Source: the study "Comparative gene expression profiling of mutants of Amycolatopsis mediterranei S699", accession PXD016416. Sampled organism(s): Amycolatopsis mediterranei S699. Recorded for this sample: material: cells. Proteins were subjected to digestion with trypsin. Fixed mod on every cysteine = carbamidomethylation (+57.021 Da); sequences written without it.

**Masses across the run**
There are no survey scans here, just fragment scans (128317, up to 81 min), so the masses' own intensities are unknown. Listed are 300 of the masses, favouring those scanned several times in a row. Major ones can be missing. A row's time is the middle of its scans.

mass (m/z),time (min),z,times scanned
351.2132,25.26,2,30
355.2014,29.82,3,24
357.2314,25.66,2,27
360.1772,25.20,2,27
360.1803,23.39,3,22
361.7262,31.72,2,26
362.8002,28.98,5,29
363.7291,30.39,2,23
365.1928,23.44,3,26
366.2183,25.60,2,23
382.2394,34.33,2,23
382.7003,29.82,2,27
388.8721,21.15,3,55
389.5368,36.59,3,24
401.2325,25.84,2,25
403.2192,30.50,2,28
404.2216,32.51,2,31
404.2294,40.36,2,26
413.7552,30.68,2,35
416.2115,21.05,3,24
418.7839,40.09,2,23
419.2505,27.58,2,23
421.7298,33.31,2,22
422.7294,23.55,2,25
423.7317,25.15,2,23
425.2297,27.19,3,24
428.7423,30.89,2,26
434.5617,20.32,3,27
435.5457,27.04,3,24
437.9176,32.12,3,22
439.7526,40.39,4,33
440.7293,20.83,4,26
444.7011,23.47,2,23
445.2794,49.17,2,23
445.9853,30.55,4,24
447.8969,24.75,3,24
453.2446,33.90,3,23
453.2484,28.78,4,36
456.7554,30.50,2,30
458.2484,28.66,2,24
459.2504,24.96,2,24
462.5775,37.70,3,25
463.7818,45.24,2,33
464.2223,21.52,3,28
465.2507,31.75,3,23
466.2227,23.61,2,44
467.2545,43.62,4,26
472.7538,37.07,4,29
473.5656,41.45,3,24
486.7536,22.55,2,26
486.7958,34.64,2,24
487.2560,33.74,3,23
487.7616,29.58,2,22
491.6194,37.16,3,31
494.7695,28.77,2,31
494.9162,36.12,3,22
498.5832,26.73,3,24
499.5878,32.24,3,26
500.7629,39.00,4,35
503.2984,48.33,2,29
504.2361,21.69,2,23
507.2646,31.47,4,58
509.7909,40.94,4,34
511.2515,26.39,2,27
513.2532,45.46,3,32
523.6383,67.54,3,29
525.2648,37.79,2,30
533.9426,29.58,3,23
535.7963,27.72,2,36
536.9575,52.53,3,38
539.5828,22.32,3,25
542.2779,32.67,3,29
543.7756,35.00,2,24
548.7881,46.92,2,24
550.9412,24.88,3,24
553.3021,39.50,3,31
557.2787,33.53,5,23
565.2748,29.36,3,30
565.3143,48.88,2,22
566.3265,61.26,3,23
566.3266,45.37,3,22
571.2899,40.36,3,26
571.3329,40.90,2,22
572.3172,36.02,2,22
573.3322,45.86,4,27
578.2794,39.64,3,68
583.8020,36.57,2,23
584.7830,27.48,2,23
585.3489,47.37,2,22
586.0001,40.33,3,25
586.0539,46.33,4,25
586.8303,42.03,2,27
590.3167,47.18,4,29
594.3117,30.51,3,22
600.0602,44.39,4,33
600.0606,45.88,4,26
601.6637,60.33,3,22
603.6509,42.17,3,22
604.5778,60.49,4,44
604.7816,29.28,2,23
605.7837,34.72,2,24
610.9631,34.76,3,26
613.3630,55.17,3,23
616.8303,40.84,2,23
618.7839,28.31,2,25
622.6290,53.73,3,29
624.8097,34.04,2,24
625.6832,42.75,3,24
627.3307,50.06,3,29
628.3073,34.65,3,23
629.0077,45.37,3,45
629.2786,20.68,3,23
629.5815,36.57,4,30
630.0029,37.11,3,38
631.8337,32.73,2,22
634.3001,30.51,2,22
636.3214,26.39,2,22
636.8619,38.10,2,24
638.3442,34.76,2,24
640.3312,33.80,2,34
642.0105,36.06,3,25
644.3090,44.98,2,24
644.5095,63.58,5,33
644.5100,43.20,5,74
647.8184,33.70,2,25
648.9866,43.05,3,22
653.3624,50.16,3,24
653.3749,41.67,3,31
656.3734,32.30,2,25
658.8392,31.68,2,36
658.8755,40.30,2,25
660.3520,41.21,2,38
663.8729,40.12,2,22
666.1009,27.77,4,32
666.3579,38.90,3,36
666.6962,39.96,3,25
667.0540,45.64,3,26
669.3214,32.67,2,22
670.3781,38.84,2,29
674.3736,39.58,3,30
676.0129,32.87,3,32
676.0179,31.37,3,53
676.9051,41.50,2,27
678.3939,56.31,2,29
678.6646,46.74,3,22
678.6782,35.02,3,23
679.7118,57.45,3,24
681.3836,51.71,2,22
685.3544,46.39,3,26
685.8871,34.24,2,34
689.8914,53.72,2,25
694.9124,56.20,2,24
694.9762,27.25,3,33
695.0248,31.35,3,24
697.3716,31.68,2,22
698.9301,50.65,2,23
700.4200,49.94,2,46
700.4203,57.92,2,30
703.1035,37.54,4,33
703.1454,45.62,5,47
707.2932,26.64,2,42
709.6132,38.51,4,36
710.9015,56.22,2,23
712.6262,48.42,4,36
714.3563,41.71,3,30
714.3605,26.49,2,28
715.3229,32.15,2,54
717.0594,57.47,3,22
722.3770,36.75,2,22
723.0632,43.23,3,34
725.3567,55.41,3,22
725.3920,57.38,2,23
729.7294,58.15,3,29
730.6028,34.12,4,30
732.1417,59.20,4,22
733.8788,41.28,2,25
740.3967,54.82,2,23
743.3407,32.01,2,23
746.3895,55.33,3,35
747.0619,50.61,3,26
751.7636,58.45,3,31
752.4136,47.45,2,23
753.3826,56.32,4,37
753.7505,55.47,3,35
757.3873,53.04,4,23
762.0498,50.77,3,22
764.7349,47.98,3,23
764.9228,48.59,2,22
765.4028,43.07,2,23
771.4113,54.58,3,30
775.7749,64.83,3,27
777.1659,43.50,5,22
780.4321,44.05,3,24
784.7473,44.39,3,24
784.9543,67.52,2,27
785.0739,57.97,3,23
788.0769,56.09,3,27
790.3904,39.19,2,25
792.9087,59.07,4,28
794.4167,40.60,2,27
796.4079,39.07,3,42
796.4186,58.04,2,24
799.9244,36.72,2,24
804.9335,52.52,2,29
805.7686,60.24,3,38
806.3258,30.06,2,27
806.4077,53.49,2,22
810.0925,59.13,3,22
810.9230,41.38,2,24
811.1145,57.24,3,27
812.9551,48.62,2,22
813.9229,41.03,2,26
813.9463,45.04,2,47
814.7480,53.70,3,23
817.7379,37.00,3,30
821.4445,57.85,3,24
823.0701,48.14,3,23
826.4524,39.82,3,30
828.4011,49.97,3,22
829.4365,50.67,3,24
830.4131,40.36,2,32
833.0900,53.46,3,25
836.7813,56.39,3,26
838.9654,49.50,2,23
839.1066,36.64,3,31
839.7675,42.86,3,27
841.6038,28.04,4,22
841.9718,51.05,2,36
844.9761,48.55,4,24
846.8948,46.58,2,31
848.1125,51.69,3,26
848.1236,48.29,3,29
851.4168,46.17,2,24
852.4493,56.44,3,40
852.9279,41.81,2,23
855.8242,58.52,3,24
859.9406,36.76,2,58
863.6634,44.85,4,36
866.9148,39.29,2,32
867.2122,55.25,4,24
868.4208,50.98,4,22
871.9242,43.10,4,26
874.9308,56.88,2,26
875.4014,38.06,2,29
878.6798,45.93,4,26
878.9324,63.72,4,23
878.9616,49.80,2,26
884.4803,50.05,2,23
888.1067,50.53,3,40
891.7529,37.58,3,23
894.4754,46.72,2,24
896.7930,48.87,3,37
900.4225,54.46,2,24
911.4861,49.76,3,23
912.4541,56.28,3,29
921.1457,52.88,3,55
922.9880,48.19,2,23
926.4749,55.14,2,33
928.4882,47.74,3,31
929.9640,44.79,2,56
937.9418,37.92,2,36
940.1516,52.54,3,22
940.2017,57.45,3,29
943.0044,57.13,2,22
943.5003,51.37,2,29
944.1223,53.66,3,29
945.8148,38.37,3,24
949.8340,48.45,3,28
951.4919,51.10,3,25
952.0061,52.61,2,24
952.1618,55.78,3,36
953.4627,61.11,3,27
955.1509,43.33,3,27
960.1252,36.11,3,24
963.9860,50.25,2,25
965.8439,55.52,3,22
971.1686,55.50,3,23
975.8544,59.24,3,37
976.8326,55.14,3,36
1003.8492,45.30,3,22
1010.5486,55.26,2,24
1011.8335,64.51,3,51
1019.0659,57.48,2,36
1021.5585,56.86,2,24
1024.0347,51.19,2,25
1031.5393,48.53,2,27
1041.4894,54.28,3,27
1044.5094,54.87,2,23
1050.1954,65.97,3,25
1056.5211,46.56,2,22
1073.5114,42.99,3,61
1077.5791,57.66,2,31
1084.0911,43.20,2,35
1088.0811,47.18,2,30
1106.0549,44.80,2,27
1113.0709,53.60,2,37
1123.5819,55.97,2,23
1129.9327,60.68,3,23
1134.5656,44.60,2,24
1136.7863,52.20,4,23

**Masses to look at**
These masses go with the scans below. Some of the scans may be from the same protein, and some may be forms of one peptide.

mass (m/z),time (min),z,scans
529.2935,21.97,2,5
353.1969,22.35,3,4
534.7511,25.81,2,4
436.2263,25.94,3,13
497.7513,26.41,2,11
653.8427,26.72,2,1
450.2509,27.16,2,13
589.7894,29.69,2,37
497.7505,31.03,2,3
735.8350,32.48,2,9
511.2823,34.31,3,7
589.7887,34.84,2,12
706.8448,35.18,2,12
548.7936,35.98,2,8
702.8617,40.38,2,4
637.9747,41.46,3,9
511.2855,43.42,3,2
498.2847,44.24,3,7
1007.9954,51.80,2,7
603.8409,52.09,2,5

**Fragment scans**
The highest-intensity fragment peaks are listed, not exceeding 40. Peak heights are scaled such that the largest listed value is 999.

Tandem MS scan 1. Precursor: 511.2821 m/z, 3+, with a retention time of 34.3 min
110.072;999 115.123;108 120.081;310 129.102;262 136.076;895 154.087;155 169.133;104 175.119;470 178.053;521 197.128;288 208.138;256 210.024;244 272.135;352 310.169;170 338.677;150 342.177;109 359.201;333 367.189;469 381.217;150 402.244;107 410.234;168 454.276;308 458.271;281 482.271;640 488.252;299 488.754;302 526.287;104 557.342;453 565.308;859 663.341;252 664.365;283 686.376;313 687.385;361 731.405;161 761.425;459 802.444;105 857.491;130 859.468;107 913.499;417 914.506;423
Top hit: RDPIHGGLEVVPSR - firm
Explained peaks:
mz,ion
110.072,H immonium
169.133,int(VP-CO)
175.119,y1+
197.128,int(VP)
272.135,b2+
310.169,b5++
338.677,b6++
342.177,y3-NH3+
359.201,y3+
367.189,b7++
454.276,a4+
458.271,y4+
482.271,b4+
488.252,b9++
488.754,b9++ isotope
557.342,y5+
686.376,y6+
913.499,y9+
914.506,y9+ isotope

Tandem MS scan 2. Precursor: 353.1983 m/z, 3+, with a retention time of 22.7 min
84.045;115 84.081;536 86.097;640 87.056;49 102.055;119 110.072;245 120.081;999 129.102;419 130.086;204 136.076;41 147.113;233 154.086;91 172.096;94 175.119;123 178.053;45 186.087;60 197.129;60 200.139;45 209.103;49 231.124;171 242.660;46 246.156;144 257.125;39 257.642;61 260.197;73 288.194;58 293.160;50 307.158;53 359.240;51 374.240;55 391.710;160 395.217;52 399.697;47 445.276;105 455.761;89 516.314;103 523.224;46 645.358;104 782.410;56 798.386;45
Top hit: FKHEAANIK - firm
Explained peaks:
mz,ion
84.045,E-H2O immonium
84.081,K-NH3 immonium
86.097,L/I immonium
87.056,N immonium
102.055,E immonium
110.072,H immonium
120.081,F immonium
129.102,y1-H2O+
130.086,y1-NH3+
147.113,y1+
186.087,int(AN)
257.125,int(AAN)
260.197,y2+
307.158,b5++
374.240,y3+
391.710,y7++
395.217,b3-H2O+
399.697,b7++
445.276,y4+
455.761,y8++
516.314,y5+
645.358,y6+
782.410,y7+
798.386,b7+

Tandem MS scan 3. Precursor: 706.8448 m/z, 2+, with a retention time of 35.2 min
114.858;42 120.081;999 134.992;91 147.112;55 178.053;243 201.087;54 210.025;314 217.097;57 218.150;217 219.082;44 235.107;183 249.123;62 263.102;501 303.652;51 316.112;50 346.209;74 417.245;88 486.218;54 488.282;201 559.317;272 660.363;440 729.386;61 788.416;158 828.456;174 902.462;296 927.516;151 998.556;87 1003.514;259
Top hit: FDFTNQTAAAQAK - firm
Explained peaks:
mz,ion
120.081,F immonium
147.112,y1+
218.150,y2+
235.107,a2+
249.123,int(FT)
263.102,b2+
346.209,y3+
417.245,y4+
488.282,y5+
559.317,y6+
660.363,y7+
788.416,y8+
902.462,y9+
1003.514,y10+
Probably mixed in: AEDVAVVTPEQVR/2 at m/z 706.87, with b2+ 201.087, b3+ 316.112, b5+ 486.218, y6+ 729.386, y7+ 828.456, y9+ 998.556

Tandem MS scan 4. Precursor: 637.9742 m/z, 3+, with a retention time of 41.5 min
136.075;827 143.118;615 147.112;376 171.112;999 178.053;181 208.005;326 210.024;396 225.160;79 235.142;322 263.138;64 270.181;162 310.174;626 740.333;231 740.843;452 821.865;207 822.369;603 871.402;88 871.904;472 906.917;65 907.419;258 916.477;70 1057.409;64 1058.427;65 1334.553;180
Top hit: VAVYSGDDSRFEYIYK - good
Explained peaks:
mz,ion
136.075,Y immonium
143.118,a2+
147.112,y1+
171.112,b2+
235.142,int(VY-CO)
263.138,int(VY)
270.181,b3+
310.174,y2+
740.333,y12++
821.865,y13++
871.402,y14++
906.917,y15++

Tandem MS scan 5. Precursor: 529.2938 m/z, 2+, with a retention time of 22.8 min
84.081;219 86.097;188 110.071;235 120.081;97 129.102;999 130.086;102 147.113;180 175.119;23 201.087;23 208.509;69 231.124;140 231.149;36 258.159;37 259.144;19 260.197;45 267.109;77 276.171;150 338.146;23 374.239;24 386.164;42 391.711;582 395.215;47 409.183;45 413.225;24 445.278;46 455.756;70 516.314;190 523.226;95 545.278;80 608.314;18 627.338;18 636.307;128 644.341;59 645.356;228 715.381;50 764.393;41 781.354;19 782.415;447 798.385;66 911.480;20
The same neutral mass as scan 2, at another charge and at about the same time. Shared peaks include scan 2's y2+, y3+, y4+, y5+, y6+, y7+, y7++ and y8++.
Top hit: FKHEAANIK - firm
Explained peaks:
mz,ion
84.081,K-NH3 immonium
86.097,L/I immonium
110.071,H immonium
120.081,F immonium
129.102,y1-H2O+
130.086,y1-NH3+
147.113,y1+
201.087,int(EA)
258.159,b2-H2O+
259.144,b2-NH3+
260.197,y2+
267.109,int(HE)
276.171,b2+
338.146,int(HEA)
374.239,y3+
386.164,int(EAAN)
391.711,y7++
395.215,b3-H2O+
409.183,int(HEAA)
413.225,b3+
445.278,y4+
455.756,y8++
516.314,y5+
645.356,y6+
782.415,y7+
798.385,b7+
911.480,b8+

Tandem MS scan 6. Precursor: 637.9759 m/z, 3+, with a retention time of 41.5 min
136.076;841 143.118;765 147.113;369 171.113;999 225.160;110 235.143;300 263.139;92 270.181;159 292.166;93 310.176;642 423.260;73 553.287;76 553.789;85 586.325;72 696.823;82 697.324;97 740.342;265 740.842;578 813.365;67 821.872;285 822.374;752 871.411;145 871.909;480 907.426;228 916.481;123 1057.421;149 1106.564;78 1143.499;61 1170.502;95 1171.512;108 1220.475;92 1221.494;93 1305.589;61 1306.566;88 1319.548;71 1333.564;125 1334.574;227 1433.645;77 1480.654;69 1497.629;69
The same precursor as scan 4 and at about the same time. The peaks in common include scan 4's b2+, b3+, y1+, y2+, y12++, y13++ and y14++.
Top hit: VAVYSGDDSRFEYIYK - firm
Explained peaks:
mz,ion
136.076,Y immonium
143.118,a2+
147.113,y1+
171.113,b2+
235.143,int(VY-CO)
263.139,int(VY)
270.181,b3+
292.166,y2-H2O+
310.176,y2+
423.260,y3+
553.287,y8++
553.789,y8++ isotope
586.325,y4+
696.823,y11++
697.324,y11++ isotope
740.342,y12++
813.365,y13-NH3++
821.872,y13++
871.411,y14++

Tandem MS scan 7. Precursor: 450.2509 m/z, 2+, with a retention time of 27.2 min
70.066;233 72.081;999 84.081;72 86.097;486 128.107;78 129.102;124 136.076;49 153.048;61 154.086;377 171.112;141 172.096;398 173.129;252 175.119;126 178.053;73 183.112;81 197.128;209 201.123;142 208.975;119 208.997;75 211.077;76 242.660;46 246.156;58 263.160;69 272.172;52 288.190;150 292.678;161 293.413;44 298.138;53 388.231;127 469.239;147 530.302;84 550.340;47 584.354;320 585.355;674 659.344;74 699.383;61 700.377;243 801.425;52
Top hit: VTDPVAAAR - firm
Explained peaks:
mz,ion
70.066,P immonium
72.081,V immonium
173.129,a2+
175.119,y1+
183.112,b2-H2O+
201.123,b2+
246.156,y2+
292.678,y6++
298.138,b3-H2O+
388.231,y4+
584.354,y6+
699.383,y7+

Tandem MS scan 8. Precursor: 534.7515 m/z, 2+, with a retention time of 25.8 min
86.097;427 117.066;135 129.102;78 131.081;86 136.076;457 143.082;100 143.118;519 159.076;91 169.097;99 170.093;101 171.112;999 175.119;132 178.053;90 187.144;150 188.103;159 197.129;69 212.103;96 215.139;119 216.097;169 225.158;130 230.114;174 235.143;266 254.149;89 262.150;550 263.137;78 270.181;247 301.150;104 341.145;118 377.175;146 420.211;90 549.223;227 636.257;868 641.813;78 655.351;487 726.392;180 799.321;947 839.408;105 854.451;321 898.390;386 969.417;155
Top hit: VAVYSGDDSR - firm
Explained peaks:
mz,ion
136.076,Y immonium
143.118,a2+
171.112,b2+
175.119,y1+
235.143,int(VY-CO)
262.150,y2+
263.137,int(VY)
270.181,b3+
377.175,y3+
549.223,y5+
636.257,y6+
799.321,y7+
898.390,y8+
969.417,y9+

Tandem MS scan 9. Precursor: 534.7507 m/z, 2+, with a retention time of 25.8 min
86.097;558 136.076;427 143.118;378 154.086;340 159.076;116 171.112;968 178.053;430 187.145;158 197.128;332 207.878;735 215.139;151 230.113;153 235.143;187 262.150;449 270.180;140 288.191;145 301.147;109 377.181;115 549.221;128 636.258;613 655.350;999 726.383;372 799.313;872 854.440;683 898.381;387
Same precursor as scan 8 and at about the same time. The peaks in common include scan 8's b2+, b3+, y2+, y3+, y5+, y6+, y7+ and y8+.
Top hit: VAVYSGDDSR - firm
Explained peaks:
mz,ion
136.076,Y immonium
143.118,a2+
171.112,b2+
262.150,y2+
270.180,b3+
377.181,y3+
549.221,y5+
636.258,y6+
799.313,y7+
898.381,y8+

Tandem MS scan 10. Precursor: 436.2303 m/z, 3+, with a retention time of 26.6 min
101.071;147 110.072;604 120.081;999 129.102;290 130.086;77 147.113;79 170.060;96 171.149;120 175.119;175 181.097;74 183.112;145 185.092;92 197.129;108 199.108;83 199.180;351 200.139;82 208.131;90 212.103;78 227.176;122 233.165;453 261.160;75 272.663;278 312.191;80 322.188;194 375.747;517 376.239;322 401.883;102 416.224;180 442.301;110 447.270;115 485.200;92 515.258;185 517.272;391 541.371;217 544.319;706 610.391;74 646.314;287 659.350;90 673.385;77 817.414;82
Top hit: FLQTSADPSGRK - firm
Explained peaks:
mz,ion
101.071,Q immonium
120.081,F immonium
129.102,y1-H2O+
130.086,y1-NH3+
147.113,y1+
233.165,a2+
261.160,b2+
272.663,y5++
447.270,y4+
515.258,y10-NH3++
544.319,y5+
659.350,y6+
817.414,y8+

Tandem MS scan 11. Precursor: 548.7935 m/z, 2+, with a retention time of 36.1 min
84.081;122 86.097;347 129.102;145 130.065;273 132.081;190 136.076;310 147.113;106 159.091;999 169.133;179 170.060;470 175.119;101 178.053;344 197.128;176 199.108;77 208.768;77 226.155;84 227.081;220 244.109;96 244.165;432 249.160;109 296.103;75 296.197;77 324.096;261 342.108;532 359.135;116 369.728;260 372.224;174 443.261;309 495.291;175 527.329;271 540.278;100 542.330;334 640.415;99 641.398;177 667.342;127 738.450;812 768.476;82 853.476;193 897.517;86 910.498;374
Top hit: WGDPVVAGAPK - firm
Explained peaks:
mz,ion
84.081,K-NH3 immonium
129.102,y1-H2O+
147.113,y1+
159.091,W immonium
169.133,int(PV-CO)
197.128,int(PV)
226.155,y2-H2O+
244.109,b2+
244.165,y2+
296.197,int(PVV)
359.135,b3+
369.728,y8++
372.224,y4+
443.261,y5+
495.291,int(PVVAGA)
540.278,p-NH3++
542.330,y6+
641.398,y7+
738.450,y8+
853.476,y9+
910.498,y10+

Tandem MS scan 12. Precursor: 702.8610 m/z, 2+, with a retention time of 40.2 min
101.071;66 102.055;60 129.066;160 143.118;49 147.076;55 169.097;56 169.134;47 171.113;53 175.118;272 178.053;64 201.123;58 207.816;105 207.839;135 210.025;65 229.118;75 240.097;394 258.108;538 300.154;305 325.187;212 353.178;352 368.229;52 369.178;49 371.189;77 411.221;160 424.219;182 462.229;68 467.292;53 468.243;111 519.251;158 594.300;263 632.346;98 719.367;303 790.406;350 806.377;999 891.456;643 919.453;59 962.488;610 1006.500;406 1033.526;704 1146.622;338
Top hit: LDAVSIPDGYAQR - firm
Explained peaks:
mz,ion
101.071,Q immonium
175.118,y1+
201.123,a2+
229.118,b2+
300.154,b3+
468.243,b5-H2O+
594.300,y5+
806.377,y7+
919.453,y8+
1006.500,y9+
Probably mixed in: EQIAATASISAADR/2 at m/z 702.36, with b2+ 258.108, b3+ 371.189, y5+ 519.251, y7+ 719.367, y8+ 790.406, y9+ 891.456, y10+ 962.488, y11+ 1033.526

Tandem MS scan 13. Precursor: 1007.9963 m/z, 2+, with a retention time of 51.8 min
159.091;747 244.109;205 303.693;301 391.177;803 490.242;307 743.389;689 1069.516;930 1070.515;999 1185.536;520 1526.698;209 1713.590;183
Top hit: FGWVVEIDPNDPDSTPVK - tentative
Explained peaks:
mz,ion
159.091,W immonium
244.109,int(GW)
391.177,b3+
490.242,b4+
743.389,y7+
1069.516,y10+
1070.515,y10+ isotope

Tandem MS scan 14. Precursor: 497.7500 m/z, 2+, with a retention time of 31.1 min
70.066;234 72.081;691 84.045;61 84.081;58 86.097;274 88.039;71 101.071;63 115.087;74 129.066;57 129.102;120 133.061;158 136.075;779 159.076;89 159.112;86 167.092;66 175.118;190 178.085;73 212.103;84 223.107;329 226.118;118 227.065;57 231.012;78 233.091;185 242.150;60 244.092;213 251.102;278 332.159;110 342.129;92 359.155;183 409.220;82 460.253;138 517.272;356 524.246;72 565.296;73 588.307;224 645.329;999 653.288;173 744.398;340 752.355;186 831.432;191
Top hit: YSVGAGPSTR - firm
Explained peaks:
mz,ion
70.066,P immonium
72.081,V immonium
101.071,int(GA-CO)
129.066,int(GA)
136.075,Y immonium
175.118,y1+
223.107,a2+
226.118,int(AGP)
233.091,b2-H2O+
251.102,b2+
332.159,b3-H2O+
460.253,y4+
517.272,y5+
588.307,y6+
645.329,y7+
744.398,y8+
831.432,y9+

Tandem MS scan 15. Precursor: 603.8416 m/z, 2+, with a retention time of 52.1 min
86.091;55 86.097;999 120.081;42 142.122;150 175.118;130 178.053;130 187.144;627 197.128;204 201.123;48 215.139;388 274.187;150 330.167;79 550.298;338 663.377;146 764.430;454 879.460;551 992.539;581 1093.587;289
Top hit: ITLDTIFEVR - firm
Explained peaks:
mz,ion
86.097,L/I immonium
120.081,F immonium
175.118,y1+
187.144,a2+
197.128,b2-H2O+
215.139,b2+
274.187,y2+
330.167,int(TLD)
550.298,y4+
663.377,y5+
764.430,y6+
879.460,y7+
992.539,y8+
1093.587,y9+

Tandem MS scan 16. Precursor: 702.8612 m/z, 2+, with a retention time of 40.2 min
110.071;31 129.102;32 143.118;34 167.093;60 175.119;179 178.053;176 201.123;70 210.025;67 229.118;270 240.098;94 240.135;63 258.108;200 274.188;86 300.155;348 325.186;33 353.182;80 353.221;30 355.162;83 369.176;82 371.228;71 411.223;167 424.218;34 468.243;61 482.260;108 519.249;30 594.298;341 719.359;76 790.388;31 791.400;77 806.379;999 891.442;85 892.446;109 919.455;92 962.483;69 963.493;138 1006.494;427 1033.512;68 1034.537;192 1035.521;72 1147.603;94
The same precursor as scan 12 and at about the same time. The peaks in common include that scan's b2+, b3+, y1+, y5+, y7+, y8+ and y9+.
Top hit: LDAVSIPDGYAQR - firm
Explained peaks:
mz,ion
175.119,y1+
201.123,a2+
229.118,b2+
300.155,b3+
355.162,y6++
371.228,int(AVSI)
468.243,b5-H2O+
594.298,y5+
806.379,y7+
919.455,y8+
1006.494,y9+

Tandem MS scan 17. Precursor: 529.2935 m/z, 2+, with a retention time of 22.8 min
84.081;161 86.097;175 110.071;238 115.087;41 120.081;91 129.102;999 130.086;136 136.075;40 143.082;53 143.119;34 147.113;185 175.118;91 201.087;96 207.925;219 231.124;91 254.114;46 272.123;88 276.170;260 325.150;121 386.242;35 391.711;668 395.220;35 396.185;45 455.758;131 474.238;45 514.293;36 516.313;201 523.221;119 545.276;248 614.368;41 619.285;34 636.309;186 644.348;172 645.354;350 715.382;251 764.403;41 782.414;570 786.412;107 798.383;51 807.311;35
The same precursor as scan 5 and at about the same time. Recurring here: scan 5's b2+, b7+, y1+, y5+, y6+, y7+, y7++ and y8++.
Top hit: FKHEAANIK - firm
Explained peaks:
mz,ion
84.081,K-NH3 immonium
86.097,L/I immonium
110.071,H immonium
115.087,int(AA-CO)
120.081,F immonium
129.102,y1-H2O+
130.086,y1-NH3+
143.082,int(AA)
147.113,y1+
276.170,b2+
391.711,y7++
395.220,b3-H2O+
455.758,y8++
516.313,y5+
645.354,y6+
764.403,y7-H2O+
782.414,y7+
798.383,b7+
Probably mixed in: EAAAAVANQGR/2 at m/z 529.27, with y1+ 175.118, b2+ 201.087, b3+ 272.123, y4+ 474.238, y5+ 545.276, y6+ 644.348, y7+ 715.382

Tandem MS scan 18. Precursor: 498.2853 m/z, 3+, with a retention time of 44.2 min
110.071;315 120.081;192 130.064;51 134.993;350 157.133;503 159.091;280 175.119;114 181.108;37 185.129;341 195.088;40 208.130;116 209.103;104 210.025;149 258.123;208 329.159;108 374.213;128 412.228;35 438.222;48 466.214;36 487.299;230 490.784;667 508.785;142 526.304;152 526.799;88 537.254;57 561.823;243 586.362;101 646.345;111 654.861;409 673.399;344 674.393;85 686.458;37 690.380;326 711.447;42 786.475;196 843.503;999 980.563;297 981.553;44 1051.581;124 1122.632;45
Top hit: IAWAAHGLSVLQAR - firm
Explained peaks:
mz,ion
110.071,H immonium
157.133,a2+
159.091,W immonium
175.119,y1+
181.108,int(AH-CO)
185.129,b2+
195.088,int(HG)
209.103,int(AH)
258.123,int(AW)
329.159,int(AWA)
374.213,y3+
487.299,y4+
490.784,y9++
526.304,y10++
561.823,y11++
586.362,y5+
646.345,y12-NH3++
654.861,y12++
673.399,y6+
690.380,y13++
786.475,y7+
843.503,y8+
980.563,y9+
1122.632,y11+

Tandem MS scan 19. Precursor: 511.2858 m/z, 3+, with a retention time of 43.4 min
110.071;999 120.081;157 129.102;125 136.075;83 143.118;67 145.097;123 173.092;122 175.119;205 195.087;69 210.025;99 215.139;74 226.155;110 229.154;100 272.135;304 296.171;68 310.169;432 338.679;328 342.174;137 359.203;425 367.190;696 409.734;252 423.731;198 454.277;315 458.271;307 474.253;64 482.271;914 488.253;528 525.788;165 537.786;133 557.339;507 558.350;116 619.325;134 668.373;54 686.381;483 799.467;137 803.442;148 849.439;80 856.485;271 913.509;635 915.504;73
Same precursor as scan 1, but 9 min later. The peaks in common include that scan's b7++, b9++, y1+, y3+, y4+, y5+, y6+ and y9+.
Top hit: RDPIHGGLEVVPSR - good
Explained peaks:
mz,ion
110.071,H immonium
175.119,y1+
195.087,int(HG)
272.135,b2+
310.169,b5++
338.679,b6++
342.174,y3-NH3+
359.203,y3+
367.190,b7++
423.731,b8++
454.277,a4+
458.271,y4+
482.271,b4+
488.253,b9++
525.788,y10++
537.786,b10++
557.339,y5+
619.325,b5+
668.373,y6-H2O+
686.381,y6+
799.467,y7+
856.485,y8+
913.509,y9+

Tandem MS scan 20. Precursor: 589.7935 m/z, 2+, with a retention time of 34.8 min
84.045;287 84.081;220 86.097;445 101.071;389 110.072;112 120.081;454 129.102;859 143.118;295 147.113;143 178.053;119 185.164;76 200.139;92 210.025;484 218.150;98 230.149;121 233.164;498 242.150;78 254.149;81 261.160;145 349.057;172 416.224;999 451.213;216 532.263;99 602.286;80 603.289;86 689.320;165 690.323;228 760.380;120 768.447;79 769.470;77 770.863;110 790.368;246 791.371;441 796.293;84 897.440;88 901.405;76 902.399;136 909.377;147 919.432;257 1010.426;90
Against scan 10, the neutral mass is about 128.10 Da lighter. The peaks in common include scan 10's b2+. Shifted by that mass: scan 10's y5+ to 416.224 (y4+ here), y8+ to 689.320 (y7+ here).
Top hit: FLQTSADPSGR - firm
Explained peaks:
mz,ion
84.045,Q-NH3 immonium
86.097,L/I immonium
101.071,Q immonium
120.081,F immonium
233.164,a2+
261.160,b2+
416.224,y4+
602.286,y6+
689.320,y7+
790.368,y8+
901.405,y9-NH3+

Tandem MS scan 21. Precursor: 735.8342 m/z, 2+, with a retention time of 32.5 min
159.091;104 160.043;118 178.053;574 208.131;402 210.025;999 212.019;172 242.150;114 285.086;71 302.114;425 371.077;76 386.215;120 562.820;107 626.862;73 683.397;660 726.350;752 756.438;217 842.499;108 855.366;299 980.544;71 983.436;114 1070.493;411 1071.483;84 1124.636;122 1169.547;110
Top hit: WDVSQEPNEPNR - good
Explained peaks:
mz,ion
159.091,W immonium
302.114,b2+
386.215,y3+
726.350,y6+
983.436,y8+
1070.493,y9+
1169.547,y10+

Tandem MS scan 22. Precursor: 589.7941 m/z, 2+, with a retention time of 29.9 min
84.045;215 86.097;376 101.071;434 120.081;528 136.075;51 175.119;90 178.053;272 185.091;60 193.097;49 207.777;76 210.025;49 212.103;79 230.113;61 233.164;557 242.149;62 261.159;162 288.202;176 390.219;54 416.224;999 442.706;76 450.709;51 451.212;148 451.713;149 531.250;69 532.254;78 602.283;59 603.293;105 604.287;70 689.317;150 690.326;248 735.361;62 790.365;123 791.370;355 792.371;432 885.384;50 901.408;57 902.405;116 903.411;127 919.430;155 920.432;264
The same precursor as scan 20, but 5 min earlier. The peaks in common include scan 20's b2+, y4+, y6+, y7+ and y8+.
Top hit: FLQTSADPSGR - firm
Explained peaks:
mz,ion
84.045,Q-NH3 immonium
86.097,L/I immonium
101.071,Q immonium
120.081,F immonium
175.119,y1+
185.091,int(PS)
212.103,int(QT-H2O)
230.113,int(QT)
233.164,a2+
242.149,int(LQ)
261.159,b2+
416.224,y4+
450.709,y9-H2O++
531.250,y5+
602.283,y6+
689.317,y7+
790.365,y8+
901.408,y9-NH3+

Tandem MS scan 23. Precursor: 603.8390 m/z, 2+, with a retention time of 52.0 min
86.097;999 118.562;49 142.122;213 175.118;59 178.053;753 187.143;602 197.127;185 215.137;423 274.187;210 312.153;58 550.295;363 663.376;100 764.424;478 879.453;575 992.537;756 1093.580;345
The same precursor as scan 15 and at about the same time. Shared peaks include scan 15's y1+, y2+, y4+, y5+, y6+, y7+, y8+ and y9+.
Top hit: ITLDTIFEVR - firm
Explained peaks:
mz,ion
86.097,L/I immonium
175.118,y1+
187.143,a2+
197.127,b2-H2O+
215.137,b2+
274.187,y2+
550.295,y4+
663.376,y5+
764.424,y6+
879.453,y7+
992.537,y8+
1093.580,y9+

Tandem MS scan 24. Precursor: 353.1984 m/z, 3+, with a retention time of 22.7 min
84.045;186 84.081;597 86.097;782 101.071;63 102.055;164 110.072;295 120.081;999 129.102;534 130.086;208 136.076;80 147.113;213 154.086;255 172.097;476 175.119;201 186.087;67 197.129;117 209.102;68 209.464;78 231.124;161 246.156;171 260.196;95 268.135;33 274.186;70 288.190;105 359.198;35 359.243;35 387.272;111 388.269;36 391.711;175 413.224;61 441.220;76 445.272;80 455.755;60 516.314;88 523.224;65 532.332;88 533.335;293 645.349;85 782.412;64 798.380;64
The same precursor as scan 2 and at about the same time. Recurring here: that scan's y1+, y2+, y4+, y5+, y6+, y7+, y7++ and y8++.
Top hit: FKHEAANIK - firm
Explained peaks:
mz,ion
84.045,E-H2O immonium
84.081,K-NH3 immonium
86.097,L/I immonium
102.055,E immonium
110.072,H immonium
120.081,F immonium
129.102,y1-H2O+
130.086,y1-NH3+
147.113,y1+
186.087,int(AN)
260.196,y2+
391.711,y7++
413.224,b3+
445.272,y4+
455.755,y8++
516.314,y5+
645.349,y6+
782.412,y7+
798.380,b7+

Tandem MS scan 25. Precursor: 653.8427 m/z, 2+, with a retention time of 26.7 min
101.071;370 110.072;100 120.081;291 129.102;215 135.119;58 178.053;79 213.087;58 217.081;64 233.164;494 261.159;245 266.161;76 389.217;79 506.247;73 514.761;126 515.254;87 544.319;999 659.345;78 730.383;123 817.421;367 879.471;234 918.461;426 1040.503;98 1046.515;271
The same neutral mass as scan 10, in a different charge state and at about the same time. Shared peaks include that scan's b2+, y5+, y6+ and y8+.
Top hit: FLQTSADPSGRK - firm
Explained peaks:
mz,ion
101.071,Q immonium
120.081,F immonium
129.102,y1-H2O+
213.087,int(DP)
233.164,a2+
261.159,b2+
389.217,b3+
514.761,y10-H2O++
515.254,y10-NH3++
544.319,y5+
659.345,y6+
730.383,y7+
817.421,y8+
918.461,y9+
1046.515,y10+

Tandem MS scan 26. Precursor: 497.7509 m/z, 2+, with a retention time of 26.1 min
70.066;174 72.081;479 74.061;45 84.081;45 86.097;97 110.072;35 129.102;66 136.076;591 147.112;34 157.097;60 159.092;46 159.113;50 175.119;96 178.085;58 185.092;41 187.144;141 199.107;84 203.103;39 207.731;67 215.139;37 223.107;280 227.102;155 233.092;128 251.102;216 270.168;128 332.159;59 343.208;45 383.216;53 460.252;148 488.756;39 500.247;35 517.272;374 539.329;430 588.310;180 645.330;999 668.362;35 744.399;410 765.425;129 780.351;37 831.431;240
The same precursor as scan 14, but 5 min earlier. Shared peaks include scan 14's b2+, y1+, y4+, y5+, y6+, y7+, y8+ and y9+.
Top hit: YSVGAGPSTR - firm
Explained peaks:
mz,ion
70.066,P immonium
72.081,V immonium
74.061,T immonium
129.102,int(VG-CO)
136.076,Y immonium
157.097,int(VG)
175.119,y1+
185.092,int(PS)
223.107,a2+
233.092,b2-H2O+
251.102,b2+
332.159,b3-H2O+
460.252,y4+
500.247,y5-NH3+
517.272,y5+
588.310,y6+
645.330,y7+
744.399,y8+
831.431,y9+

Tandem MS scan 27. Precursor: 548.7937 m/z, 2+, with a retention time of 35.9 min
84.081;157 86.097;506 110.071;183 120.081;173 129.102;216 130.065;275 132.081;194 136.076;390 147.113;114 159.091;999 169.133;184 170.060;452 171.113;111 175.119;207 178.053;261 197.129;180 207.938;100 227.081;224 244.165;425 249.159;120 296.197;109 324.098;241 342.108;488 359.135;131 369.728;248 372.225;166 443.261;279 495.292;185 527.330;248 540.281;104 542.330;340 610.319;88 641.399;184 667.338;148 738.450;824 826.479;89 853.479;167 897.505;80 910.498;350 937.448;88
Same precursor as scan 11 and at about the same time. The peaks in common include scan 11's y4+, y5+, y6+, y7+, y8+, y8++, y9+ and y10+.
Top hit: WGDPVVAGAPK - firm
Explained peaks:
mz,ion
84.081,K-NH3 immonium
129.102,y1-H2O+
147.113,y1+
159.091,W immonium
169.133,int(PV-CO)
171.113,int(VA)
197.129,int(PV)
244.165,y2+
296.197,int(PVV)
359.135,b3+
369.728,y8++
372.225,y4+
443.261,y5+
495.292,int(PVVAGA)
540.281,p-NH3++
542.330,y6+
641.399,y7+
738.450,y8+
853.479,y9+
910.498,y10+

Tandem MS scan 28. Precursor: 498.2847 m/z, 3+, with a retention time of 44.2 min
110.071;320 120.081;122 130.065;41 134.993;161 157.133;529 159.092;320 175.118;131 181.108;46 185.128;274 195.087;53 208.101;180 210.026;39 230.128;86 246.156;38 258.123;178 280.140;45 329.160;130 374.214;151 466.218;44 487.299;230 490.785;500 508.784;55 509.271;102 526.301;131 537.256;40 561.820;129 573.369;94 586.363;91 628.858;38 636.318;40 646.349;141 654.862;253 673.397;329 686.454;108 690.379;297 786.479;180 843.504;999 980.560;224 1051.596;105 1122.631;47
Same precursor as scan 18 and at about the same time. Shared peaks include that scan's y8+, y9+, y9++, y10++, y11+, y11++, y12++ and y13++.
Top hit: IAWAAHGLSVLQAR - firm
Explained peaks:
mz,ion
110.071,H immonium
157.133,a2+
159.092,W immonium
175.118,y1+
185.128,b2+
195.087,int(HG)
230.128,int(AW-CO)
246.156,y2+
258.123,int(AW)
280.140,int(AAH)
329.160,int(AWA)
374.214,y3+
466.218,int(WAAH)
487.299,y4+
490.785,y9++
526.301,y10++
561.820,y11++
586.363,y5+
646.349,y12-NH3++
654.862,y12++
673.397,y6+
690.379,y13++
786.479,y7+
843.504,y8+
980.560,y9+
1051.596,y10+
1122.631,y11+

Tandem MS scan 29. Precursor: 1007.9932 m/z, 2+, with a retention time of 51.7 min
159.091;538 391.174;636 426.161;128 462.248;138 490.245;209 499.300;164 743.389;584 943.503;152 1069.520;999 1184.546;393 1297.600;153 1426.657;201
Top hit: FGWVVEIDPNDPDSTPVK - good
Explained peaks:
mz,ion
159.091,W immonium
391.174,b3+
462.248,a4+
490.245,b4+
743.389,y7+
1069.520,y10+
1184.546,y11+
1426.657,y13+

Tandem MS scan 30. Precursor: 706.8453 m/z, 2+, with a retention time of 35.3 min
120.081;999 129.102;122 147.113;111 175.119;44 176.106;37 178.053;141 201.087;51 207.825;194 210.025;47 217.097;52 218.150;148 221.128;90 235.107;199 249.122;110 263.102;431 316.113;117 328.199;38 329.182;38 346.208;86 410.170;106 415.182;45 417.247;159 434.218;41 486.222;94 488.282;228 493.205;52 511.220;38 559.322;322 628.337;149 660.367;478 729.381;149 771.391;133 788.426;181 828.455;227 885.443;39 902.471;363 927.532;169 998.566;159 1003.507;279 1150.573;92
Same precursor as scan 3 and at about the same time. Shared peaks include scan 3's y3+, y4+, y5+, y6+, y7+, y8+, y9+ and y10+.
Top hit: FDFTNQTAAAQAK - firm
Explained peaks:
mz,ion
120.081,F immonium
129.102,y1-H2O+
147.113,y1+
218.150,y2+
221.128,int(FT-CO)
235.107,a2+
249.122,int(FT)
263.102,b2+
328.199,y3-H2O+
329.182,y3-NH3+
346.208,y3+
410.170,b3+
417.247,y4+
488.282,y5+
493.205,b4-H2O+
511.220,b4+
559.322,y6+
660.367,y7+
771.391,y8-NH3+
788.426,y8+
885.443,y9-NH3+
902.471,y9+
1003.507,y10+
Probably mixed in: AEDVAVVTPEQVR/2 at m/z 706.87, with y1+ 175.119, b2+ 201.087, b3+ 316.113, b4+ 415.182, b5+ 486.222, y5+ 628.337, y7+ 828.455, y9+ 998.566

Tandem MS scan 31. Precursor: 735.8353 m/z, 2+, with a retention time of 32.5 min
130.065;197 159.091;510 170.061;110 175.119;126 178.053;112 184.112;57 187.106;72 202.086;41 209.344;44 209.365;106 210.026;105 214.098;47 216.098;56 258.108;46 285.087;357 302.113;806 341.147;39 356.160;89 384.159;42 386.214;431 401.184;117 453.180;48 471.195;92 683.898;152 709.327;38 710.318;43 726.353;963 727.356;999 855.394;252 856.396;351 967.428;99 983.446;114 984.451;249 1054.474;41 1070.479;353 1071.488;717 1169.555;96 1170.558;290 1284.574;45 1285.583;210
The same precursor as scan 21 and at about the same time. The peaks in common include scan 21's b2+, y3+, y6+, y8+, y9+ and y10+.
Top hit: WDVSQEPNEPNR - firm
Explained peaks:
mz,ion
159.091,W immonium
175.119,y1+
187.106,int(VS)
216.098,int(SQ)
258.108,int(QE)
302.113,b2+
341.147,int(EPN)
386.214,y3+
401.184,b3+
709.327,y6-NH3+
726.353,y6+
855.394,y7+
983.446,y8+
1070.479,y9+
1169.555,y10+
1284.574,y11+

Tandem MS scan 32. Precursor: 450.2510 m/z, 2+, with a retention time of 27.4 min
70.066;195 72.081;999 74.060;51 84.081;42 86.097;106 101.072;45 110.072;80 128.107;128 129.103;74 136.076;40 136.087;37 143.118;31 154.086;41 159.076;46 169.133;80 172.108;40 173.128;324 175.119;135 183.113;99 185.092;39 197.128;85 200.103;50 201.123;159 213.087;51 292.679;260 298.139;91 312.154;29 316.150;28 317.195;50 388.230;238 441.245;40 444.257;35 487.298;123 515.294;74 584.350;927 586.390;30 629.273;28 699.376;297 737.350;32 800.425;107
The same precursor as scan 7 and at about the same time. Recurring here: scan 7's b2+, y1+, y4+, y6+, y6++ and y7+.
Top hit: VTDPVAAAR - firm
Explained peaks:
mz,ion
70.066,P immonium
72.081,V immonium
74.060,T immonium
169.133,int(PV-CO)
173.128,a2+
175.119,y1+
183.113,b2-H2O+
185.092,int(DP-CO)
197.128,int(PV)
201.123,b2+
213.087,int(DP)
292.679,y6++
298.139,b3-H2O+
312.154,int(DPV)
316.150,b3+
317.195,y3+
388.230,y4+
441.245,p-H2O++
487.298,y5+
584.350,y6+
699.376,y7+
800.425,y8+

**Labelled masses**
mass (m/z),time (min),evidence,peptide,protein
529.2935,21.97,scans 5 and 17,FKHEAANIK,Phosphatase (A0A9R0UFK4)
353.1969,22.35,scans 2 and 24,FKHEAANIK,Phosphatase (A0A9R0UFK4)
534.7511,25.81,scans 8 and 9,VAVYSGDDSR,Phosphatase (A0A9R0UFK4)
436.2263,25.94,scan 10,FLQTSADPSGRK,Phosphatase (A0A9R0UFK4)
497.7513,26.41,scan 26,YSVGAGPSTR,Phosphatase (A0A9R0UFK4)
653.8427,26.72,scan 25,FLQTSADPSGRK,Phosphatase (A0A9R0UFK4)
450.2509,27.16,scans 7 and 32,VTDPVAAAR,Phosphatase (A0A9R0UFK4)
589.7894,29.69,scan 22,FLQTSADPSGR,Phosphatase (A0A9R0UFK4)
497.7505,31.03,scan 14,YSVGAGPSTR,Phosphatase (A0A9R0UFK4)
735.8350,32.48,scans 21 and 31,WDVSQEPNEPNR,Phosphatase (A0A9R0UFK4)
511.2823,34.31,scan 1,RDPIHGGLEVVPSR,Phosphatase (A0A9R0UFK4)
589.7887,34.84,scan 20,FLQTSADPSGR,Phosphatase (A0A9R0UFK4)
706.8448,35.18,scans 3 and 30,FDFTNQTAAAQAK,Phosphatase (A0A9R0UFK4)
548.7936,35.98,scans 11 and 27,WGDPVVAGAPK,Phosphatase (A0A9R0UFK4)
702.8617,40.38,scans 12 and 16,LDAVSIPDGYAQR,Phosphatase (A0A9R0UFK4)
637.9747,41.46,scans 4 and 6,VAVYSGDDSRFEYIYK,Phosphatase (A0A9R0UFK4)
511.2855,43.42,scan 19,RDPIHGGLEVVPSR,Phosphatase (A0A9R0UFK4)
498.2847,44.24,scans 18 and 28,IAWAAHGLSVLQAR,Phosphatase (A0A9R0UFK4)
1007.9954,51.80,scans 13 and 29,FGWVVEIDPNDPDSTPVK,Phosphatase (A0A9R0UFK4)
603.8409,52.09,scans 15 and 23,ITLDTIFEVR,Phosphatase (A0A9R0UFK4)

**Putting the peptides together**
- Scans 1, 2, 3, 4, 5, 6, 7, 8, 9, 10, 11, 12, 14, 15, 16, 17, 18, 19, 20, 21, 22, 23, 24, 25, 26, 27, 28, 29, 30, 31 and 32: 15 peptides of Phosphatase (RAM_47580, A0A9R0UFK4). These scans cover residues 103-115, 120-143, 196-223, 228-237, 245-256, 291-299, 303-312, 321-350, 357-365 and 372-387 of its 688 residues. Scan 13 may belong here too.